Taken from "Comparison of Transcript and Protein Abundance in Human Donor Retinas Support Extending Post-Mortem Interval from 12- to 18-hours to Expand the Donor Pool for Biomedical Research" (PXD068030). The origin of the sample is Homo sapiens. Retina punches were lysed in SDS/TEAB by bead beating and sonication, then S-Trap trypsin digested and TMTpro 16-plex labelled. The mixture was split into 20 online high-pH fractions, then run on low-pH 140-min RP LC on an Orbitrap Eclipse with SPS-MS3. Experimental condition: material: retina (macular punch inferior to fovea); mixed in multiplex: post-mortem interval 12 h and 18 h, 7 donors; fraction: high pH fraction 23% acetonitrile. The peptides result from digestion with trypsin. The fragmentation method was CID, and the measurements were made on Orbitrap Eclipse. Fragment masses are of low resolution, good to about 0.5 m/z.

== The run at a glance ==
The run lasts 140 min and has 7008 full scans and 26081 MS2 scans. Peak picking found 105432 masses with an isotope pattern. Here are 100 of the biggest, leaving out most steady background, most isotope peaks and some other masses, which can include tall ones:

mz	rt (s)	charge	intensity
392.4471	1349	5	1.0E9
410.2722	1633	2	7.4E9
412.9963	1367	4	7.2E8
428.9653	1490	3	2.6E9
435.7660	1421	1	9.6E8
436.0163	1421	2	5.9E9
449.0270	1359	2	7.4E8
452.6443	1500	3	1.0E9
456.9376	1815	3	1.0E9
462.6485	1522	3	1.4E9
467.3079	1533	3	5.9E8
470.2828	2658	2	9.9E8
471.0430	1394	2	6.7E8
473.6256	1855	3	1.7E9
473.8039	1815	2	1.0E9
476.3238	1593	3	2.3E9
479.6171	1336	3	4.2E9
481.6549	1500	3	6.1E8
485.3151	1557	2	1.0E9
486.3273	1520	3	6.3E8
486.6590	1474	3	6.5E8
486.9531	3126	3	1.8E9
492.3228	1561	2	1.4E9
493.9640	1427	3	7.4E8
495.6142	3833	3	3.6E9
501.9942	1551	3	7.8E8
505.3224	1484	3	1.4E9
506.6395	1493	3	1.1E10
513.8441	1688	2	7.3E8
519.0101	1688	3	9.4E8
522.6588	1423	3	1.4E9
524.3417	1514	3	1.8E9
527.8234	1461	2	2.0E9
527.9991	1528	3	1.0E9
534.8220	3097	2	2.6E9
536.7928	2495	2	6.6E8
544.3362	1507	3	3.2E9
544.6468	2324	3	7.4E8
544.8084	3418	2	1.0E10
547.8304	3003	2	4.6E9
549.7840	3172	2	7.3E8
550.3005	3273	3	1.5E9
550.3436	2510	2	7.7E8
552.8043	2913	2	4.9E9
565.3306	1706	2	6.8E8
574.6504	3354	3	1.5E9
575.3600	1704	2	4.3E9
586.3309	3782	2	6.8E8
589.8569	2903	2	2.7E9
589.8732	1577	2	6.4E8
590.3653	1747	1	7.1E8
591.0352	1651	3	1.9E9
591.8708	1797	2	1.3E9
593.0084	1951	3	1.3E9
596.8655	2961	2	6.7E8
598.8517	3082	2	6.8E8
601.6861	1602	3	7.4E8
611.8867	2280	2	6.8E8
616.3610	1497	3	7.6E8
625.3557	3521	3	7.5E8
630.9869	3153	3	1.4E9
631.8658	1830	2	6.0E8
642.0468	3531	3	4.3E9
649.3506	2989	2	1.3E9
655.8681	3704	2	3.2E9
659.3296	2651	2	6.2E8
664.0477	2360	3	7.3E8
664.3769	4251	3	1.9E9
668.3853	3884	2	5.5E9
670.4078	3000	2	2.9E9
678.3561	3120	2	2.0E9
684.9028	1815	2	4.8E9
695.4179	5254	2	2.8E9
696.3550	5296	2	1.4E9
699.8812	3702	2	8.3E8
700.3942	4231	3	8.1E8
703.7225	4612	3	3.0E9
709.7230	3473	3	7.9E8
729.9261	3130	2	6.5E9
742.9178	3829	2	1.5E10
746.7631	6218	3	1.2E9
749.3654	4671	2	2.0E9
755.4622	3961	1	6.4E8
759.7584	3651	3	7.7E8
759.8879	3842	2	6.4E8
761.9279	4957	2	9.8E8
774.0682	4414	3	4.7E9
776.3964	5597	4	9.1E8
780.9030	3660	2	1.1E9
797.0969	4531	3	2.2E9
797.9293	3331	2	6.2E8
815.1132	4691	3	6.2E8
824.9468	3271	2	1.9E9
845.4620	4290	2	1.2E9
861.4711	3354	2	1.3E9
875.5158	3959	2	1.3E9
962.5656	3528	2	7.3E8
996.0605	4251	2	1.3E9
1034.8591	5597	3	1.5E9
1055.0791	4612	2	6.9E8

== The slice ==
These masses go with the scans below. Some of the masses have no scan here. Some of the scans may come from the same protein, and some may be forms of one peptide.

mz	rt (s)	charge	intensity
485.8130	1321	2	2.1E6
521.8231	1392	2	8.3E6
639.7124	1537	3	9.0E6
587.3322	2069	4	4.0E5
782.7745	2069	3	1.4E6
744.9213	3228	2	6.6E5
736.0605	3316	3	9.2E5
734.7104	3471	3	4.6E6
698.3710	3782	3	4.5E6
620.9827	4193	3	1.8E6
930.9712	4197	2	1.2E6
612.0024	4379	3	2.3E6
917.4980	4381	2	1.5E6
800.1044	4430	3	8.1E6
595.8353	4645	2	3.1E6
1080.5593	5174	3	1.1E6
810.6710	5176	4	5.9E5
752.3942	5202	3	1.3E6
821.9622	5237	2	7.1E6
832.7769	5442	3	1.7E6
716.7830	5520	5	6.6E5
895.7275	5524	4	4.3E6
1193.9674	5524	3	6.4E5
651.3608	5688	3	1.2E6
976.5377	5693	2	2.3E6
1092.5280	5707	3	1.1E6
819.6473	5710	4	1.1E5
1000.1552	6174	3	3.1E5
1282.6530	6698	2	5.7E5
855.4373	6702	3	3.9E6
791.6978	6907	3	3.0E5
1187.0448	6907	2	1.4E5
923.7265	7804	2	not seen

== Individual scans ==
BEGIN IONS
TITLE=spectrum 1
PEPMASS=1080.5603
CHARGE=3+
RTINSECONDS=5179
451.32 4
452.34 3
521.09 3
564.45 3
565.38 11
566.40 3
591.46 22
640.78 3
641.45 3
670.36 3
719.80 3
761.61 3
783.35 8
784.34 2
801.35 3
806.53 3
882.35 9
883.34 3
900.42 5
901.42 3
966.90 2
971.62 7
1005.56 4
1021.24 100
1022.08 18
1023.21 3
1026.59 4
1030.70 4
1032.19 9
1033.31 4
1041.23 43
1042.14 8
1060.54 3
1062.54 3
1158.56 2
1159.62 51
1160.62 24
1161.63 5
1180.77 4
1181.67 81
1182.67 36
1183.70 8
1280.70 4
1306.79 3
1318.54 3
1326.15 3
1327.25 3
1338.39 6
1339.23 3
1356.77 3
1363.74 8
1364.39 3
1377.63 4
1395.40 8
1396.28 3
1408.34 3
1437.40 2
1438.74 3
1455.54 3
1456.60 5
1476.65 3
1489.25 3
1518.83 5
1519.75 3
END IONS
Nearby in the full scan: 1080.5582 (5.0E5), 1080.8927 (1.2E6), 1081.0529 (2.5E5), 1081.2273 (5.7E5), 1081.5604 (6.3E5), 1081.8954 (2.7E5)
Assignment: (+304.21)-FLPPDDAVPSDDDLGTVPDYNQLK(+304.21) [very likely, 90%]
From: Host cell factor 1 (HCFC1, P51610)
Annotation: 451.32: y1, 564.45: y2, 806.53: y4, 1181.67: y7, 591.46: y7++, 1280.70: y8, 1438.74: y10, 1041.23: y16++, 1338.39: y22++, 565.38: b2, 1060.54: b7, 1159.62: b8, 1395.40: b23++, 1363.74: y9-H2O, 882.35: y13-H2O++, 1032.19: y16-H2O++, 1021.24: b17-H2O++, 566.40: b2 isotope, 1160.62: b8 isotope, 1182.67: y7 isotope

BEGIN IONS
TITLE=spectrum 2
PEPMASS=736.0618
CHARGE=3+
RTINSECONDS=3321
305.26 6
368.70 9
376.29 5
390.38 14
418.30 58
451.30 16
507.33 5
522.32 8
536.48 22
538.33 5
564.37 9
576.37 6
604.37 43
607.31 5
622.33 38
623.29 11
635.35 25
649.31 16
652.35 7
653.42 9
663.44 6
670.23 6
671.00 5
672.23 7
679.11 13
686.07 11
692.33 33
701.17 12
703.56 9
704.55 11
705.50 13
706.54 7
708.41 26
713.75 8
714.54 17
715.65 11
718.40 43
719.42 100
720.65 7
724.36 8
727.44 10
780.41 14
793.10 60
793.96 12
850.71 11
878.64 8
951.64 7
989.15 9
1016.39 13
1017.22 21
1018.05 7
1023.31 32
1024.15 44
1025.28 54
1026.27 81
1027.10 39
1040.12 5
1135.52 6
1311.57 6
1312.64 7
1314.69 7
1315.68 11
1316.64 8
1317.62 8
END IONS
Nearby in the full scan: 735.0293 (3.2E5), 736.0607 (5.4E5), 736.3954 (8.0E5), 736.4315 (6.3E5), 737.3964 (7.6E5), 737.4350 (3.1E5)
Assignment: (+304.21)-AMDTLGIEYGDK(+304.21)ER [near certain, 98%]
From: Guanine nucleotide-binding protein G(o) subunit alpha (GNAO1, P09471)
Annotation: 368.70: y3++, 536.48: y6++, 686.07: y9++, 793.10: y11++, 850.71: y12++, 376.29: b1, 507.33: b2, 622.33: b3, 1135.52: b8, 1016.39: b13++, 719.42: y3-NH3, 604.37: b3-H2O, 705.50: b4-H2O, 623.29: b3 isotope, 706.54: b4-H2O isotope

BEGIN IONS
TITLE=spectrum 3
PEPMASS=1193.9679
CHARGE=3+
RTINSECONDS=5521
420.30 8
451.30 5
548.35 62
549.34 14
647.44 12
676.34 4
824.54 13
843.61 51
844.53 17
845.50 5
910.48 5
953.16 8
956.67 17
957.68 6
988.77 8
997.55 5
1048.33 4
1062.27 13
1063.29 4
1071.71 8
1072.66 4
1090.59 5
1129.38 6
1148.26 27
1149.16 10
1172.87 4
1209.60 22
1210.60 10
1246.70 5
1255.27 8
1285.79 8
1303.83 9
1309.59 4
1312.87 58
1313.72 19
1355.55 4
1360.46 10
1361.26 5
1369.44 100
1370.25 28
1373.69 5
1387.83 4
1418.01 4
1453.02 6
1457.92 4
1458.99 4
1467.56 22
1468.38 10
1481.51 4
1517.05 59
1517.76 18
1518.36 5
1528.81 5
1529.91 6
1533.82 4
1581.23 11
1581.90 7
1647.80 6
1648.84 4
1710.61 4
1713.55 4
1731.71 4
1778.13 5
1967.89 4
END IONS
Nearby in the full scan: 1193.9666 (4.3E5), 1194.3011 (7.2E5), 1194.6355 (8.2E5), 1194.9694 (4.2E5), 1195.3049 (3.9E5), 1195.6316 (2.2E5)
Assignment: (+304.21)-N(+0.98)GAAGPHSPDPLLDEQAFGDLTDLPVVPK(+304.21) [very likely, 95%]
From: Cdc42 effector protein 4 (CDC42EP4, Q9H3Q1)
Annotation: 451.30: y1, 647.44: y3, 843.61: y5, 956.67: y6, 1071.71: y7, 1172.87: y8, 1285.79: y9, 1457.92: y11, 1453.02: y24++, 1481.51: y25++, 1581.23: y28++, 420.30: b1, 676.34: b5, 910.48: b7, 997.55: b8, 1209.60: b10, 1647.80: b14, 824.54: b14++, 953.16: b16++, 988.77: b17++, 1062.27: b18++, 1090.59: b19++, 1148.26: b20++, 1255.27: b22++, 1312.87: b23++, 1369.44: b24++, 1418.01: b25++, 1467.56: b26++, 1303.83: b23-H2O++, 1360.46: b24-H2O++, 548.35: y2 or b3, 1517.05: y26++ or b27++, 844.53: y5 isotope, 957.68: y6 isotope, 1072.66: y7 isotope, 1210.60: b10 isotope, 1648.84: b14 isotope

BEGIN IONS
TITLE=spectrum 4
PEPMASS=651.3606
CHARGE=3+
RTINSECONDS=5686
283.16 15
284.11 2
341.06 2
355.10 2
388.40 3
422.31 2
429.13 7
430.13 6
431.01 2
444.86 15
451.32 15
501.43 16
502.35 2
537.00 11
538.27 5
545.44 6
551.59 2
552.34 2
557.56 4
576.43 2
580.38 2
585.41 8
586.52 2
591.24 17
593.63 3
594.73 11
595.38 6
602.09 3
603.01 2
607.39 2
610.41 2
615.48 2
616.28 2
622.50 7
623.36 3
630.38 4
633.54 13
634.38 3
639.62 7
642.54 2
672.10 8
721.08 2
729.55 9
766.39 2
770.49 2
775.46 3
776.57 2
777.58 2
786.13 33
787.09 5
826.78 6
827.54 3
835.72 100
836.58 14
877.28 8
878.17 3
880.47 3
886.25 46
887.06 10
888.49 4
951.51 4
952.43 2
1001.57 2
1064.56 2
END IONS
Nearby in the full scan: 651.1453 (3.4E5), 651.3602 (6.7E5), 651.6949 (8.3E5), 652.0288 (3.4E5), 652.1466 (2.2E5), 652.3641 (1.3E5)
Assignment: (+304.21)-VQENLLANGVDLVTY [very likely, 90%]
From: V-type proton ATPase subunit C 1 (ATP6V1C1, P21283)
Annotation: 283.16: y2, 880.47: y8, 951.51: y9, 775.46: b4, 888.49: b5, 444.86: b5++, 501.43: b6++, 537.00: b7++, 622.50: b9++, 672.10: b10++, 729.55: b11++, 786.13: b12++, 835.72: b13++, 886.25: b14++, 633.54: a3, 776.57: b4 isotope, 952.43: y9 isotope

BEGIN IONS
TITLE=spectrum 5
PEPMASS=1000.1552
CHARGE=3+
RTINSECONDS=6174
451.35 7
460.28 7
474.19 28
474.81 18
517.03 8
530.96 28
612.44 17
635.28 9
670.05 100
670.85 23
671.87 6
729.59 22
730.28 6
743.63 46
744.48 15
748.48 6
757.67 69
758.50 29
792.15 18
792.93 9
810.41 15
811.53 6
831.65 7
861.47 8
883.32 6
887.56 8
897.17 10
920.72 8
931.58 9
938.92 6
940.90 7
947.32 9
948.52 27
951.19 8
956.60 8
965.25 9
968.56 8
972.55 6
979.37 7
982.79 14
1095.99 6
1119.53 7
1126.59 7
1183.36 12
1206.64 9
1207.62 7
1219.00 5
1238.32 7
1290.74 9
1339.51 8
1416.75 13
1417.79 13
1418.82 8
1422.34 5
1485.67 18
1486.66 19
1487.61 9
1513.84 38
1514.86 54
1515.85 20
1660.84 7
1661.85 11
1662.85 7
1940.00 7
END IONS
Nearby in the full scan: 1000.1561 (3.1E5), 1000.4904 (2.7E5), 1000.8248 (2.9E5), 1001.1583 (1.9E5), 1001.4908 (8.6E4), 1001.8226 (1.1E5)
Assignment: (+304.21)-N(+0.98)TC(+57.02)EHIYDFPPLSEELISEMIR [very likely, 95%]
From: Protein unc-119 homolog A (UNC119, Q13432)
Annotation: 635.28: y5, 748.48: y6, 861.47: y7, 1119.53: y9, 1206.64: y10, 1416.75: y12, 1513.84: y13, 757.67: y13++, 1660.84: y14, 810.41: b4, 947.32: b5, 474.19: b5++, 530.96: b6++, 612.44: b7++, 670.05: b8++, 1485.67: b9, 743.63: b9++, 792.15: b10++, 897.17: b12++, 940.90: b13++, 972.55: y8-H2O, 1661.85: b11-H2O, 931.58: b13-H2O++, 811.53: b4 isotope, 1207.62: y10 isotope, 1417.79: y12 isotope, 1486.66: b9 isotope, 1662.85: b11-H2O isotope

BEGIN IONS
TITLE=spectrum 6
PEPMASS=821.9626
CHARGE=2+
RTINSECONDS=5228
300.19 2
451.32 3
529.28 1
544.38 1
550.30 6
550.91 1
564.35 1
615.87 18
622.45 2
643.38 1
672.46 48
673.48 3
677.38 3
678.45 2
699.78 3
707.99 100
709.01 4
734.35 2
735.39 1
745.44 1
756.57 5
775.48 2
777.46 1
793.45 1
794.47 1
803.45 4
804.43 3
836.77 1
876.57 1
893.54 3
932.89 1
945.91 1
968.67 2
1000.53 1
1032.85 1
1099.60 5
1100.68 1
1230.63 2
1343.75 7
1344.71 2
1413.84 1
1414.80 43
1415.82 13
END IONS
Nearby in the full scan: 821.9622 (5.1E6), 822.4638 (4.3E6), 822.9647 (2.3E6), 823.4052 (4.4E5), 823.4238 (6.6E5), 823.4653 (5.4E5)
Assignment: (+304.21)-INQDPQVMLAPL [near certain, 99%]
From: Phosphoglucomutase-1 (PGM1, P36871)
Annotation: 300.19: y3, 775.48: b4, 1000.53: b6, 1099.60: b7, 1230.63: b8, 615.87: b8++, 1343.75: b9, 1414.80: b10, 1100.68: b7 isotope, 1344.71: b9 isotope, 1415.82: b10 isotope

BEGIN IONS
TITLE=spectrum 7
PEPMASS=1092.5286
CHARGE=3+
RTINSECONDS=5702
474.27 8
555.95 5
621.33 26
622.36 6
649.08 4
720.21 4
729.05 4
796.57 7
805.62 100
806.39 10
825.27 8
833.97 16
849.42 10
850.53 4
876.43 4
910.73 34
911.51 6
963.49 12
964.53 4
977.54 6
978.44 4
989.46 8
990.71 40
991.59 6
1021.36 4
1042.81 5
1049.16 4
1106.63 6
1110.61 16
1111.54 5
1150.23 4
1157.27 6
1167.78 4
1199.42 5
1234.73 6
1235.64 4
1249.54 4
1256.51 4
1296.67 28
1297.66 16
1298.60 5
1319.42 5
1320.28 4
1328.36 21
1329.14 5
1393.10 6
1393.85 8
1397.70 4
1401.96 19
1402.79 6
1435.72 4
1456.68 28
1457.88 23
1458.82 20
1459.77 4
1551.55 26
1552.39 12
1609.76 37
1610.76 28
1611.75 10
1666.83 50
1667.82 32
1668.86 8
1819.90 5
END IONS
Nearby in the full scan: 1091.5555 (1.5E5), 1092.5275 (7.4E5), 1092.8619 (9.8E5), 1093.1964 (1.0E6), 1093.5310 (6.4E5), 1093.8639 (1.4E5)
Assignment: (+304.21)-EINSTNFGEC(+57.02)PIPDYQEQDIFLWR [near certain, 99%]
From: Membrane-associated guanylate kinase, WW and PDZ domain-containing protein 1 (MAGI1, Q96QZ7)
Annotation: 474.27: y3, 621.33: y4, 977.54: y7, 1106.63: y8, 1234.73: y9, 1397.70: y10, 1609.76: y12, 805.62: y12++, 1819.90: y14, 910.73: y14++, 990.71: y15++, 1157.27: y18++, 963.49: b6, 1110.61: b7, 1296.67: b9, 1456.68: b10, 1666.83: b12, 833.97: b12++, 1150.23: b17++, 1328.36: b20++, 1401.96: b21++, 1551.55: b23++, 849.42: y6 or b5, 622.36: y4 isotope, 964.53: b6 isotope, 1111.54: b7 isotope, 1235.64: y9 isotope, 1297.66: b9 isotope, 1457.88: b10 isotope, 1610.76: y12 isotope, 1667.82: b12 isotope

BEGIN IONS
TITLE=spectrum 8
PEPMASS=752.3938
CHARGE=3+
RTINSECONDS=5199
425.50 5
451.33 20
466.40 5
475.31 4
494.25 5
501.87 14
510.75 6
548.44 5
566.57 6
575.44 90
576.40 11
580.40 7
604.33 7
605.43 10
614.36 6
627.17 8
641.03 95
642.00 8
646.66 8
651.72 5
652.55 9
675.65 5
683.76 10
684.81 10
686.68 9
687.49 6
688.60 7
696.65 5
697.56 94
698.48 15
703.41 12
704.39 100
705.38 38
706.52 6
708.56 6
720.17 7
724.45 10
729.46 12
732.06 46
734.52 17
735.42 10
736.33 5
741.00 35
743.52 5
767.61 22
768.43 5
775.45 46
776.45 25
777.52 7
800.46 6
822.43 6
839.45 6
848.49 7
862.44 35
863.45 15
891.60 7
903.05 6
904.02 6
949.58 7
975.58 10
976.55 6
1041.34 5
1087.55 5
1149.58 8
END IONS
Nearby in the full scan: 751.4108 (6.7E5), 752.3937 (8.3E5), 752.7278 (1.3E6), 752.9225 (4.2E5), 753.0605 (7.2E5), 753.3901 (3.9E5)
Assignment: (+304.21)-SR(+0.98)ADLTAEMISAPLGDFR [likely, 80%]
From: Cdc42 effector protein 4 (CDC42EP4, Q9H3Q1), if the peptide is right
Annotation: 494.25: y4, 704.39: y6, 775.45: y7, 862.44: y8, 975.58: y9, 848.49: b5, 949.58: b6, 475.31: b6++, 1149.58: b8, 575.44: b8++, 641.03: b9++, 697.56: b10++, 741.00: b11++, 732.06: b11-H2O++, 767.61: b12-H2O++, 705.38: y6 isotope, 863.45: y8 isotope, 976.55: y9 isotope

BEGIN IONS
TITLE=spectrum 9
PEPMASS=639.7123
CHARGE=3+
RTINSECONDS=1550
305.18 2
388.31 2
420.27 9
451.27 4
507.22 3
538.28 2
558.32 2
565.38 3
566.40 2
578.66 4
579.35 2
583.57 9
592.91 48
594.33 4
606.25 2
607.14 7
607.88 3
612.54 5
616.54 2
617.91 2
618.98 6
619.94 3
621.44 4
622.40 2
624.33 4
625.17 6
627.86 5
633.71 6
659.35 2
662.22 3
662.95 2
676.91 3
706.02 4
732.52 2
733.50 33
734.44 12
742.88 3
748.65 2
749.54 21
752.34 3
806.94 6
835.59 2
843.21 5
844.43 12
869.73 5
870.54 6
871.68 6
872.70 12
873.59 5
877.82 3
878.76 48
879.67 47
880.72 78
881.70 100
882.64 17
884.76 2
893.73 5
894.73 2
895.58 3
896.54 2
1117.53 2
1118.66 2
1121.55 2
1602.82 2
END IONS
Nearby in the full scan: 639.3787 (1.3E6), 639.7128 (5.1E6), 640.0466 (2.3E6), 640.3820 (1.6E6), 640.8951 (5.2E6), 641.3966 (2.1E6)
Assignment: (+304.21)-DSSGTK(+304.21)PANK(+304.21) [near certain, 99%]
From: Host cell factor 1 (HCFC1, P51610)
Annotation: 451.27: y1, 565.38: y2, 733.50: y4, 583.57: y5++, 706.02: y8++, 749.54: y9++, 420.27: b1, 507.22: b2, 594.33: b3, 752.34: b5, 592.91: b6++, 676.91: b8++, 734.44: y4 isotope

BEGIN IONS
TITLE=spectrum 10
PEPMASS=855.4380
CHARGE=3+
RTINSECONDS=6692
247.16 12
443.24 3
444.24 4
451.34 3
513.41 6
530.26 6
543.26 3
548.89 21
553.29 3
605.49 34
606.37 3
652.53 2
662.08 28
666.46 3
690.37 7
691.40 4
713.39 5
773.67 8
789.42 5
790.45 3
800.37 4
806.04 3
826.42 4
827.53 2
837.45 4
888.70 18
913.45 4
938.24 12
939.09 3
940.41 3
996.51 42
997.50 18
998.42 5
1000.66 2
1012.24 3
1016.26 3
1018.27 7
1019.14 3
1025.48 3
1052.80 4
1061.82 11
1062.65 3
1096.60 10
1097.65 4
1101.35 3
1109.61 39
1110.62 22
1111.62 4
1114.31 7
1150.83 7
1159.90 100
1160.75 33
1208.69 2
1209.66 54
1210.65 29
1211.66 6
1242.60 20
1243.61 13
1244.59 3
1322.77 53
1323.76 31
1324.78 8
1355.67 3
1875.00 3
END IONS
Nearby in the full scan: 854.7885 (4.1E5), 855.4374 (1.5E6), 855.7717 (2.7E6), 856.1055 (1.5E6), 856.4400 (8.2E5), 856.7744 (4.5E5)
Assignment: (+304.21)-FSLDEEAILPDQIVC(+57.02)SPVPM [near certain, 99%]
From: 5'-3' exoribonuclease 2 (XRN2, Q9H0D6)
Annotation: 247.16: y2, 443.24: y4, 530.26: y5, 690.37: y6, 789.42: y7, 1242.60: y11, 1355.67: y12, 652.53: b3, 1025.48: b6, 1096.60: b7, 548.89: b7++, 1209.66: b8, 605.49: b8++, 1322.77: b9, 662.08: b9++, 888.70: b13++, 1875.00: b14, 938.24: b14++, 1018.27: b15++, 1061.82: b16++, 1109.61: b17++, 1159.90: b18++, 1150.83: b18-H2O++, 691.40: y6 isotope, 790.45: y7 isotope, 1097.65: b7 isotope, 1210.65: b8 isotope, 1243.61: y11 isotope, 1323.76: b9 isotope

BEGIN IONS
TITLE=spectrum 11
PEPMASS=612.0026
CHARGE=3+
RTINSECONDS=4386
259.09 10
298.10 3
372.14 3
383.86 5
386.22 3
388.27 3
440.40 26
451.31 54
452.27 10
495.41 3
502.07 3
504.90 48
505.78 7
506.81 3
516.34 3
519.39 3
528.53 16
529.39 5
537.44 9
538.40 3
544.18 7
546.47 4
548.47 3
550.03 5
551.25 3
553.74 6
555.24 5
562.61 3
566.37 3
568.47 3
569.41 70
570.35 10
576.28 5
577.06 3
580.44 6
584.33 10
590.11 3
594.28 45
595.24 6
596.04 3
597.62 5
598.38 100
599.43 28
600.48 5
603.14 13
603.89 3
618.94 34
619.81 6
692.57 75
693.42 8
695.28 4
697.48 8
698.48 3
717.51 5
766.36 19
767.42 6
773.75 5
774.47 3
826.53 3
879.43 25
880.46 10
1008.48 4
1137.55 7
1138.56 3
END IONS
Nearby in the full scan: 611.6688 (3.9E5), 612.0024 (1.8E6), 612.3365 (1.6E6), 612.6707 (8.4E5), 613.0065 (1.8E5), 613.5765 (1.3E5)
Assignment: (+304.21)-TC(+57.02)EALEEVFK(+304.21) [near certain, 99%]
From: Protein phosphatase 1 regulatory subunit 37 (PPP1R37, O75864)
Annotation: 451.31: y1, 598.38: y2, 697.48: y3, 826.53: y4, 566.37: b2, 695.28: b3, 766.36: b4, 879.43: b5, 440.40: b5++, 1008.48: b6, 504.90: b6++, 1137.55: b7, 569.41: b7++, 618.94: b8++, 692.57: b9++, 452.27: y1 isotope, 599.43: y2 isotope, 698.48: y3 isotope, 767.42: b4 isotope, 880.46: b5 isotope, 1138.56: b7 isotope

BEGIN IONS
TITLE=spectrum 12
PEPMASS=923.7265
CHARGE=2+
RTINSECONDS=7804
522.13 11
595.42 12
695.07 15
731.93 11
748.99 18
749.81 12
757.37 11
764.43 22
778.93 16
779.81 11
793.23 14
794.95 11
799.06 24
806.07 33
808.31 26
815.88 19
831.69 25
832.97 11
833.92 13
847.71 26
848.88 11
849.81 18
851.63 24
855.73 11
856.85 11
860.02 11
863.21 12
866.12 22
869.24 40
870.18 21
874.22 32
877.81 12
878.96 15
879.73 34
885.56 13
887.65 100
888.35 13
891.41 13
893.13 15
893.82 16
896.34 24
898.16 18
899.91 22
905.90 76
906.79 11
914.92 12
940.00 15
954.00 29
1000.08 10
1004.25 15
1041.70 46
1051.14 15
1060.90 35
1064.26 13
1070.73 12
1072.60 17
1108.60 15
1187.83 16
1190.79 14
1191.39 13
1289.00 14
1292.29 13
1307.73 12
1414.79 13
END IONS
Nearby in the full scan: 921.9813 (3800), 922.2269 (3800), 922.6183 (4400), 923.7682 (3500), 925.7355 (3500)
Assignment: none found

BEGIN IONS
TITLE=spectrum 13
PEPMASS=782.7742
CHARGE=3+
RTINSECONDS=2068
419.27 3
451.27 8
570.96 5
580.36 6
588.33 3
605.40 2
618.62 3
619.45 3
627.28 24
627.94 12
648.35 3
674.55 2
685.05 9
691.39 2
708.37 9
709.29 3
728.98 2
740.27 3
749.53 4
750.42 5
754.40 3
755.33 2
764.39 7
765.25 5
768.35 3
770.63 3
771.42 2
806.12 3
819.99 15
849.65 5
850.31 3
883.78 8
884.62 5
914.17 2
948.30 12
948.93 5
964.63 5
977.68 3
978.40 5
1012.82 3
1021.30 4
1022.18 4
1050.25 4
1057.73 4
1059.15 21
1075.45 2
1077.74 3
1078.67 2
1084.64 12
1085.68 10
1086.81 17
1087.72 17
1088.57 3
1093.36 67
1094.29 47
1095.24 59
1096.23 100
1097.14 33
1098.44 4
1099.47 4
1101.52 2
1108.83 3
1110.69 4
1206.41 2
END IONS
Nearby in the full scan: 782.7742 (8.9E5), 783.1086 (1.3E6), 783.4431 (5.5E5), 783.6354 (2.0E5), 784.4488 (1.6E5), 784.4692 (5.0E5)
Assignment: (+304.21)-NTQSNEDLK(+304.21)QEK(+304.21) [near certain, 99%]
From: Golgin subfamily A member 2 (GOLGA2, Q08379)
Annotation: 451.27: y1, 580.36: y2, 708.37: y3, 627.28: y5++, 685.05: y6++, 749.53: y7++, 964.63: y11++, 419.27: b1, 648.35: b3, 978.40: b6, 1093.36: b7, 819.99: b9++, 883.78: b10++, 948.30: b11++, 691.39: y3-NH3, 1075.45: b7-H2O, 709.29: y3 isotope, 1094.29: b7 isotope

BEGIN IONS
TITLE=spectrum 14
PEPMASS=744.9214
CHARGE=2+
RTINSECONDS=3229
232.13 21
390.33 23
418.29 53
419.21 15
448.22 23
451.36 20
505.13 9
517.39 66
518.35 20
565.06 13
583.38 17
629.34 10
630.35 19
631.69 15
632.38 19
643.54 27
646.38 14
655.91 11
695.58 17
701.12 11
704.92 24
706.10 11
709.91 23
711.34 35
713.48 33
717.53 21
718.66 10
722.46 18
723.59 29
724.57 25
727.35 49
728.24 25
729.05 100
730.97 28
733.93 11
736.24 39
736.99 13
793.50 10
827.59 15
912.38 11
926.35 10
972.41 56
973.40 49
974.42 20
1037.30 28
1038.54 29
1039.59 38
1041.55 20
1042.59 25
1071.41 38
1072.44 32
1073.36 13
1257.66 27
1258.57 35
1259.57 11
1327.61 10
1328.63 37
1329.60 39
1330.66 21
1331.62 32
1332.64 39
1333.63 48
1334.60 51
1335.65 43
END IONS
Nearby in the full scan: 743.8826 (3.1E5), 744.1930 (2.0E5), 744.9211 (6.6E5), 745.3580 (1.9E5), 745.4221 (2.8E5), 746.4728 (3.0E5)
Assignment: (+304.21)-IVPLGAADTDGR [near certain, 99%]
From: Membrane-associated guanylate kinase, WW and PDZ domain-containing protein 1 (MAGI1, Q96QZ7)
Annotation: 232.13: y2, 448.22: y4, 972.41: y10, 1071.41: y11, 418.29: b1, 517.39: b2, 727.35: b4, 926.35: b7, 1041.55: b8, 1257.66: b10, 390.33: a1, 736.24: parent-H2O++, 419.21: b1 isotope, 518.35: b2 isotope, 728.24: b4 isotope, 1072.44: y11 isotope

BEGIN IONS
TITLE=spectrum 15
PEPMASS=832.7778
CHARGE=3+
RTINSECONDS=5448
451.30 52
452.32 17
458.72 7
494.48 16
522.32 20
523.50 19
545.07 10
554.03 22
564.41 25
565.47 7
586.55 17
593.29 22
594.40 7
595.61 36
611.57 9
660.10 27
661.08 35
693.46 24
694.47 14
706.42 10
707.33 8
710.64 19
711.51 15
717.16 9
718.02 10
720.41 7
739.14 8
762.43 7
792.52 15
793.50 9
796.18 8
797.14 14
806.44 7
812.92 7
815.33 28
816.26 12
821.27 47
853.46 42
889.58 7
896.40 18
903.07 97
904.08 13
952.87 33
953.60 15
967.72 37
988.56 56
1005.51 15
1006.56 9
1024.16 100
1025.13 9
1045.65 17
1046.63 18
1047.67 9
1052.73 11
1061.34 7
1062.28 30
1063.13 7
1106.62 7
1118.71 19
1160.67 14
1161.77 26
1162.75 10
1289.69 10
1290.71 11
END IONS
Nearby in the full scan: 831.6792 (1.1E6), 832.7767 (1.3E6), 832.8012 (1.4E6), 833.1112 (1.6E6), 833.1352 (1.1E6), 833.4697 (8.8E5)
Assignment: (+304.21)-LQDTATATTEDPELLAFLSR [near certain, 99%]
From: GDP-fucose protein O-fucosyltransferase 4 (FUT11, Q495W5)
Annotation: 522.32: y4, 593.29: y5, 706.42: y6, 1045.65: y9, 1160.67: y10, 1289.69: y11, 762.43: b4, 1005.51: b7, 1106.62: b8, 896.40: b14++, 952.87: b15++, 1161.77: b19++, 815.33: b5-H2O, 1052.73: b17-H2O++, 594.40: y5 isotope, 816.26: b5-H2O isotope, 1006.56: b7 isotope

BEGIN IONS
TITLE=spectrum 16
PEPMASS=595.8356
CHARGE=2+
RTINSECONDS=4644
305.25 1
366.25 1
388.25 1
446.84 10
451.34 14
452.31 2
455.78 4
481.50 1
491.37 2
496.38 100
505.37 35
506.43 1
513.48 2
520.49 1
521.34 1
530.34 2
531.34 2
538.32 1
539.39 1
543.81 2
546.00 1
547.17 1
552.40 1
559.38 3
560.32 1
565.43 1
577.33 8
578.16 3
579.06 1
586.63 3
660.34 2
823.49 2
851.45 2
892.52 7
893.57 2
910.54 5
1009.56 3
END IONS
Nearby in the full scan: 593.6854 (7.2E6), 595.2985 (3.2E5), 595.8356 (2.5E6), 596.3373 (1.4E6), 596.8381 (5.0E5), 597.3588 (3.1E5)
Assignment: (+304.21)-IIEYSVY [likely, 75%]
From: Host cell factor 1 (HCFC1, P51610), if the peptide is right
Annotation: 823.49: b4, 910.54: b5, 1009.56: b6, 513.48: b2-H2O, 892.52: b5-H2O, 893.57: b5-H2O isotope

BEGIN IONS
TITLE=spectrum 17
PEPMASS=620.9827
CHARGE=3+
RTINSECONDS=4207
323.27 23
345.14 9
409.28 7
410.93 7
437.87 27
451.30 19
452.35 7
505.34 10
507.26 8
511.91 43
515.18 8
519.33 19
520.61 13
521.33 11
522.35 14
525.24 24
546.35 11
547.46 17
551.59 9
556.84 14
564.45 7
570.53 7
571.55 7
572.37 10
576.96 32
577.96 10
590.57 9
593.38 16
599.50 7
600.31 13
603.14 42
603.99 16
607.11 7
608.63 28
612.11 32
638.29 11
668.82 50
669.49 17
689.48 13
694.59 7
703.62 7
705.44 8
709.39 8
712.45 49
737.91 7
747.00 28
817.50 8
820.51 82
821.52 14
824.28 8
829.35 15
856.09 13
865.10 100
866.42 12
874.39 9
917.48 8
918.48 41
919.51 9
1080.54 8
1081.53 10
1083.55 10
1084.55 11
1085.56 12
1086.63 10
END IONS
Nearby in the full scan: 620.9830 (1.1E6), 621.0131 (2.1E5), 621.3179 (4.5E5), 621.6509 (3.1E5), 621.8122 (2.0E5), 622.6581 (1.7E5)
Assignment: (+304.21)-VTIAQGYDALSSM(+15.99)AN [very likely, 90%]
From: NAD(P) transhydrogenase, mitochondrial (NNT, Q13423)
Annotation: 525.24: y5, 638.29: y6, 709.39: y7, 824.28: y8, 505.34: b2, 689.48: b4, 817.50: b5, 874.39: b6, 519.33: b7++, 576.96: b8++, 612.11: b9++, 668.82: b10++, 712.45: b11++, 829.35: b13++, 865.10: b14++, 507.26: y5-H2O, 600.31: b3-H2O, 703.62: b11-H2O++, 747.00: b12-H2O++, 820.51: b13-H2O++, 856.09: b14-H2O++

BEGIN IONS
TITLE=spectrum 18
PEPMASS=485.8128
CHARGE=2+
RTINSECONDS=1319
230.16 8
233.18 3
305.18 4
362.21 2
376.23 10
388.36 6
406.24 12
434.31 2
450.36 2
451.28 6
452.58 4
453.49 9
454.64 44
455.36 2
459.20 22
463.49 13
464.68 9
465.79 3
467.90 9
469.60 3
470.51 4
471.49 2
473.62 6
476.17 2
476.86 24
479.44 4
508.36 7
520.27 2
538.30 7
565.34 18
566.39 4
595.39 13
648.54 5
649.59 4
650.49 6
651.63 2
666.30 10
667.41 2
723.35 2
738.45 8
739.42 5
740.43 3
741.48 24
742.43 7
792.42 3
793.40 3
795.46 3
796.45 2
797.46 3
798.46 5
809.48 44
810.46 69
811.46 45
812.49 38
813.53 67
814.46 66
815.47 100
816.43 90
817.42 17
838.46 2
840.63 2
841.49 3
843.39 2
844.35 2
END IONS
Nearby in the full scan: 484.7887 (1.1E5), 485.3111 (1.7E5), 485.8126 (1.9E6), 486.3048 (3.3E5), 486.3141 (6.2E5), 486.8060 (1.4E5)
Assignment: no peptide assigned

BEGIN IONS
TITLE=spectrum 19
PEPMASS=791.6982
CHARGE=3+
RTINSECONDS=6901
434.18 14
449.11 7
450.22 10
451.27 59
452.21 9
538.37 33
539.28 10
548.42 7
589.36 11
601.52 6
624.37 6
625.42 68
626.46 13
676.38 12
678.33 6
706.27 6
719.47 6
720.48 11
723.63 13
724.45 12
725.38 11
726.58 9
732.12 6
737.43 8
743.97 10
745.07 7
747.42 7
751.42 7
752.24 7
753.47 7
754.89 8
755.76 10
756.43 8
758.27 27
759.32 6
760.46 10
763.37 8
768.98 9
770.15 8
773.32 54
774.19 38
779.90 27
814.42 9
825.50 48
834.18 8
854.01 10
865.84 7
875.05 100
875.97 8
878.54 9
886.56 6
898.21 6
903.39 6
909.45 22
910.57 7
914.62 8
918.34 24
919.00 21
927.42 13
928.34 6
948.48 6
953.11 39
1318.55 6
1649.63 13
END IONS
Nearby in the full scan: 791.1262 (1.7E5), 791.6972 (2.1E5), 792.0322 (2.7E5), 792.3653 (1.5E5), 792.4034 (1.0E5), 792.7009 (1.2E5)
Assignment: GSEYDDFLDEFMEAVSSK(+304.21) [near certain, 99%]
From: NADP-dependent malic enzyme (ME1, P48163)
Annotation: 451.27: y1, 538.37: y2, 625.42: y3, 724.45: y4, 723.63: y10++, 854.01: y12++, 814.42: b7, 927.42: b8, 1318.55: b11, 1649.63: b14, 825.50: b14++, 875.05: b15++, 918.34: b16++, 865.84: b15-H2O++, 953.11: b17-H2O++, 909.45: b16-H2O++ or b8-H2O, 452.21: y1 isotope, 539.28: y2 isotope, 626.46: y3 isotope, 928.34: b8 isotope

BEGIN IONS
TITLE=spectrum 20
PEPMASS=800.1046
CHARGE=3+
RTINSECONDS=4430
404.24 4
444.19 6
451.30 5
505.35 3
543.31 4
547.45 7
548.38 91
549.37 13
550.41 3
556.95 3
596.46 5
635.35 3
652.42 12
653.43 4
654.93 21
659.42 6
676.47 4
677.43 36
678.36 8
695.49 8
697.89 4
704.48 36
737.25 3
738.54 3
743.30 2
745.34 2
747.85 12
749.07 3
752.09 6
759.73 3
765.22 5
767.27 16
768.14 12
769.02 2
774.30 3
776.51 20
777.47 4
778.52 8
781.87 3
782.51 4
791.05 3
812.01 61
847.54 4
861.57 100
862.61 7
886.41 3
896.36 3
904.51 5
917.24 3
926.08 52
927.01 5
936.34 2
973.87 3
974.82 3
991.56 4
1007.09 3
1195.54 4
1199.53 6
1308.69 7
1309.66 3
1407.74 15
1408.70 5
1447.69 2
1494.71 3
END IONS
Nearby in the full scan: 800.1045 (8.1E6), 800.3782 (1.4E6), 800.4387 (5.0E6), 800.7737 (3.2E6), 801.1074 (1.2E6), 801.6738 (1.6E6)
Assignment: (+304.21)-VTFPSDEDIVSGAVEPK(+304.21) [near certain, 99%]
From: Protein phosphatase 1 regulatory subunit 37 (PPP1R37, O75864)
Annotation: 451.30: y1, 548.38: y2, 677.43: y3, 776.51: y4, 847.54: y5, 904.51: y6, 991.56: y7, 781.87: y12++, 404.24: b1, 505.35: b2, 652.42: b3, 1195.54: b8, 1308.69: b9, 654.93: b9++, 1407.74: b10, 704.48: b10++, 1494.71: b11, 747.85: b11++, 812.01: b13++, 861.57: b14++, 926.08: b15++, 659.42: y3-H2O, 695.49: b10-H2O++, 767.27: b12-H2O++, 549.37: y2 isotope, 653.43: b3 isotope, 678.36: y3 isotope, 777.47: y4 isotope, 1309.66: b9 isotope, 1408.70: b10 isotope

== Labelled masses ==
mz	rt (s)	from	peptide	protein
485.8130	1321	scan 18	unassigned	-
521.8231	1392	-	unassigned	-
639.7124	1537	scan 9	(+304.21)-DSSGTK(+304.21)PANK(+304.21)	HCFC1
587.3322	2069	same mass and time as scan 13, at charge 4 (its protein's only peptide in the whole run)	(+304.21)-NTQSNEDLK(+304.21)QEK(+304.21)	GOLGA2 (rests on one peptide)
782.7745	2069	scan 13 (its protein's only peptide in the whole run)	(+304.21)-NTQSNEDLK(+304.21)QEK(+304.21)	GOLGA2 (rests on one peptide)
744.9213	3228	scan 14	(+304.21)-IVPLGAADTDGR	MAGI1
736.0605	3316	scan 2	(+304.21)-AMDTLGIEYGDK(+304.21)ER	GNAO1
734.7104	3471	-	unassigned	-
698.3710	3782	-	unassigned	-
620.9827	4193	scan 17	(+304.21)-VTIAQGYDALSSM(+15.99)AN	NNT
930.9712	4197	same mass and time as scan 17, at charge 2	(+304.21)-VTIAQGYDALSSM(+15.99)AN	NNT
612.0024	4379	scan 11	(+304.21)-TC(+57.02)EALEEVFK(+304.21)	PPP1R37
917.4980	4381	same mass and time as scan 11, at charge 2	(+304.21)-TC(+57.02)EALEEVFK(+304.21)	PPP1R37
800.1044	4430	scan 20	(+304.21)-VTFPSDEDIVSGAVEPK(+304.21)	PPP1R37
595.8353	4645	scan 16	(+304.21)-IIEYSVY (uncertain)	HCFC1, if the peptide is right
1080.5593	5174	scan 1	(+304.21)-FLPPDDAVPSDDDLGTVPDYNQLK(+304.21)	HCFC1
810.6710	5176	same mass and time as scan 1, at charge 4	(+304.21)-FLPPDDAVPSDDDLGTVPDYNQLK(+304.21)	HCFC1
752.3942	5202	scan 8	(+304.21)-SR(+0.98)ADLTAEMISAPLGDFR (uncertain)	CDC42EP4, if the peptide is right
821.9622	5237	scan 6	(+304.21)-INQDPQVMLAPL	PGM1
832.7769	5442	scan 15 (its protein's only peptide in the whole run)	(+304.21)-LQDTATATTEDPELLAFLSR	FUT11 (rests on one peptide)
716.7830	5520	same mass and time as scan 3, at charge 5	(+304.21)-N(+0.98)GAAGPHSPDPLLDEQAFGDLTDLPVVPK(+304.21)	CDC42EP4
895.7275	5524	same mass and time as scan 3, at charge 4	(+304.21)-N(+0.98)GAAGPHSPDPLLDEQAFGDLTDLPVVPK(+304.21)	CDC42EP4
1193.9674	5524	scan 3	(+304.21)-N(+0.98)GAAGPHSPDPLLDEQAFGDLTDLPVVPK(+304.21)	CDC42EP4
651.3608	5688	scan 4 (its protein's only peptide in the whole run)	(+304.21)-VQENLLANGVDLVTY	ATP6V1C1 (rests on one peptide)
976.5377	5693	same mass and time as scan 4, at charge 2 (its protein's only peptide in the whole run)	(+304.21)-VQENLLANGVDLVTY	ATP6V1C1 (rests on one peptide)
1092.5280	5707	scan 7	(+304.21)-EINSTNFGEC(+57.02)PIPDYQEQDIFLWR	MAGI1
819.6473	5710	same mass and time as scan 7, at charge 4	(+304.21)-EINSTNFGEC(+57.02)PIPDYQEQDIFLWR	MAGI1
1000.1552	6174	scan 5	(+304.21)-N(+0.98)TC(+57.02)EHIYDFPPLSEELISEMIR	UNC119
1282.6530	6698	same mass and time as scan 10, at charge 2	(+304.21)-FSLDEEAILPDQIVC(+57.02)SPVPM	XRN2
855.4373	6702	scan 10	(+304.21)-FSLDEEAILPDQIVC(+57.02)SPVPM	XRN2
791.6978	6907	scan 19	GSEYDDFLDEFMEAVSSK(+304.21)	ME1
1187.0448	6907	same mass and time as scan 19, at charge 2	GSEYDDFLDEFMEAVSSK(+304.21)	ME1
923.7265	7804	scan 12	unassigned	-

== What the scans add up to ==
- Scans 1 and 9: 2 peptides of Host cell factor 1 (HCFC1, P51610). These scans cover residues 1829-1852 and 2006-2015 of its 2035 residues. Scan 16 may belong here too.
- Scans 7 and 14: 2 peptides of Membrane-associated guanylate kinase, WW and PDZ domain-containing protein 1 (MAGI1, Q96QZ7). These scans cover residues 823-846 and 870-881 of its 1491 residues.
- Scans 11 and 20: 2 peptides of Protein phosphatase 1 regulatory subunit 37 (PPP1R37, O75864). These scans cover residues 46-62 and 123-132 of its 691 residues.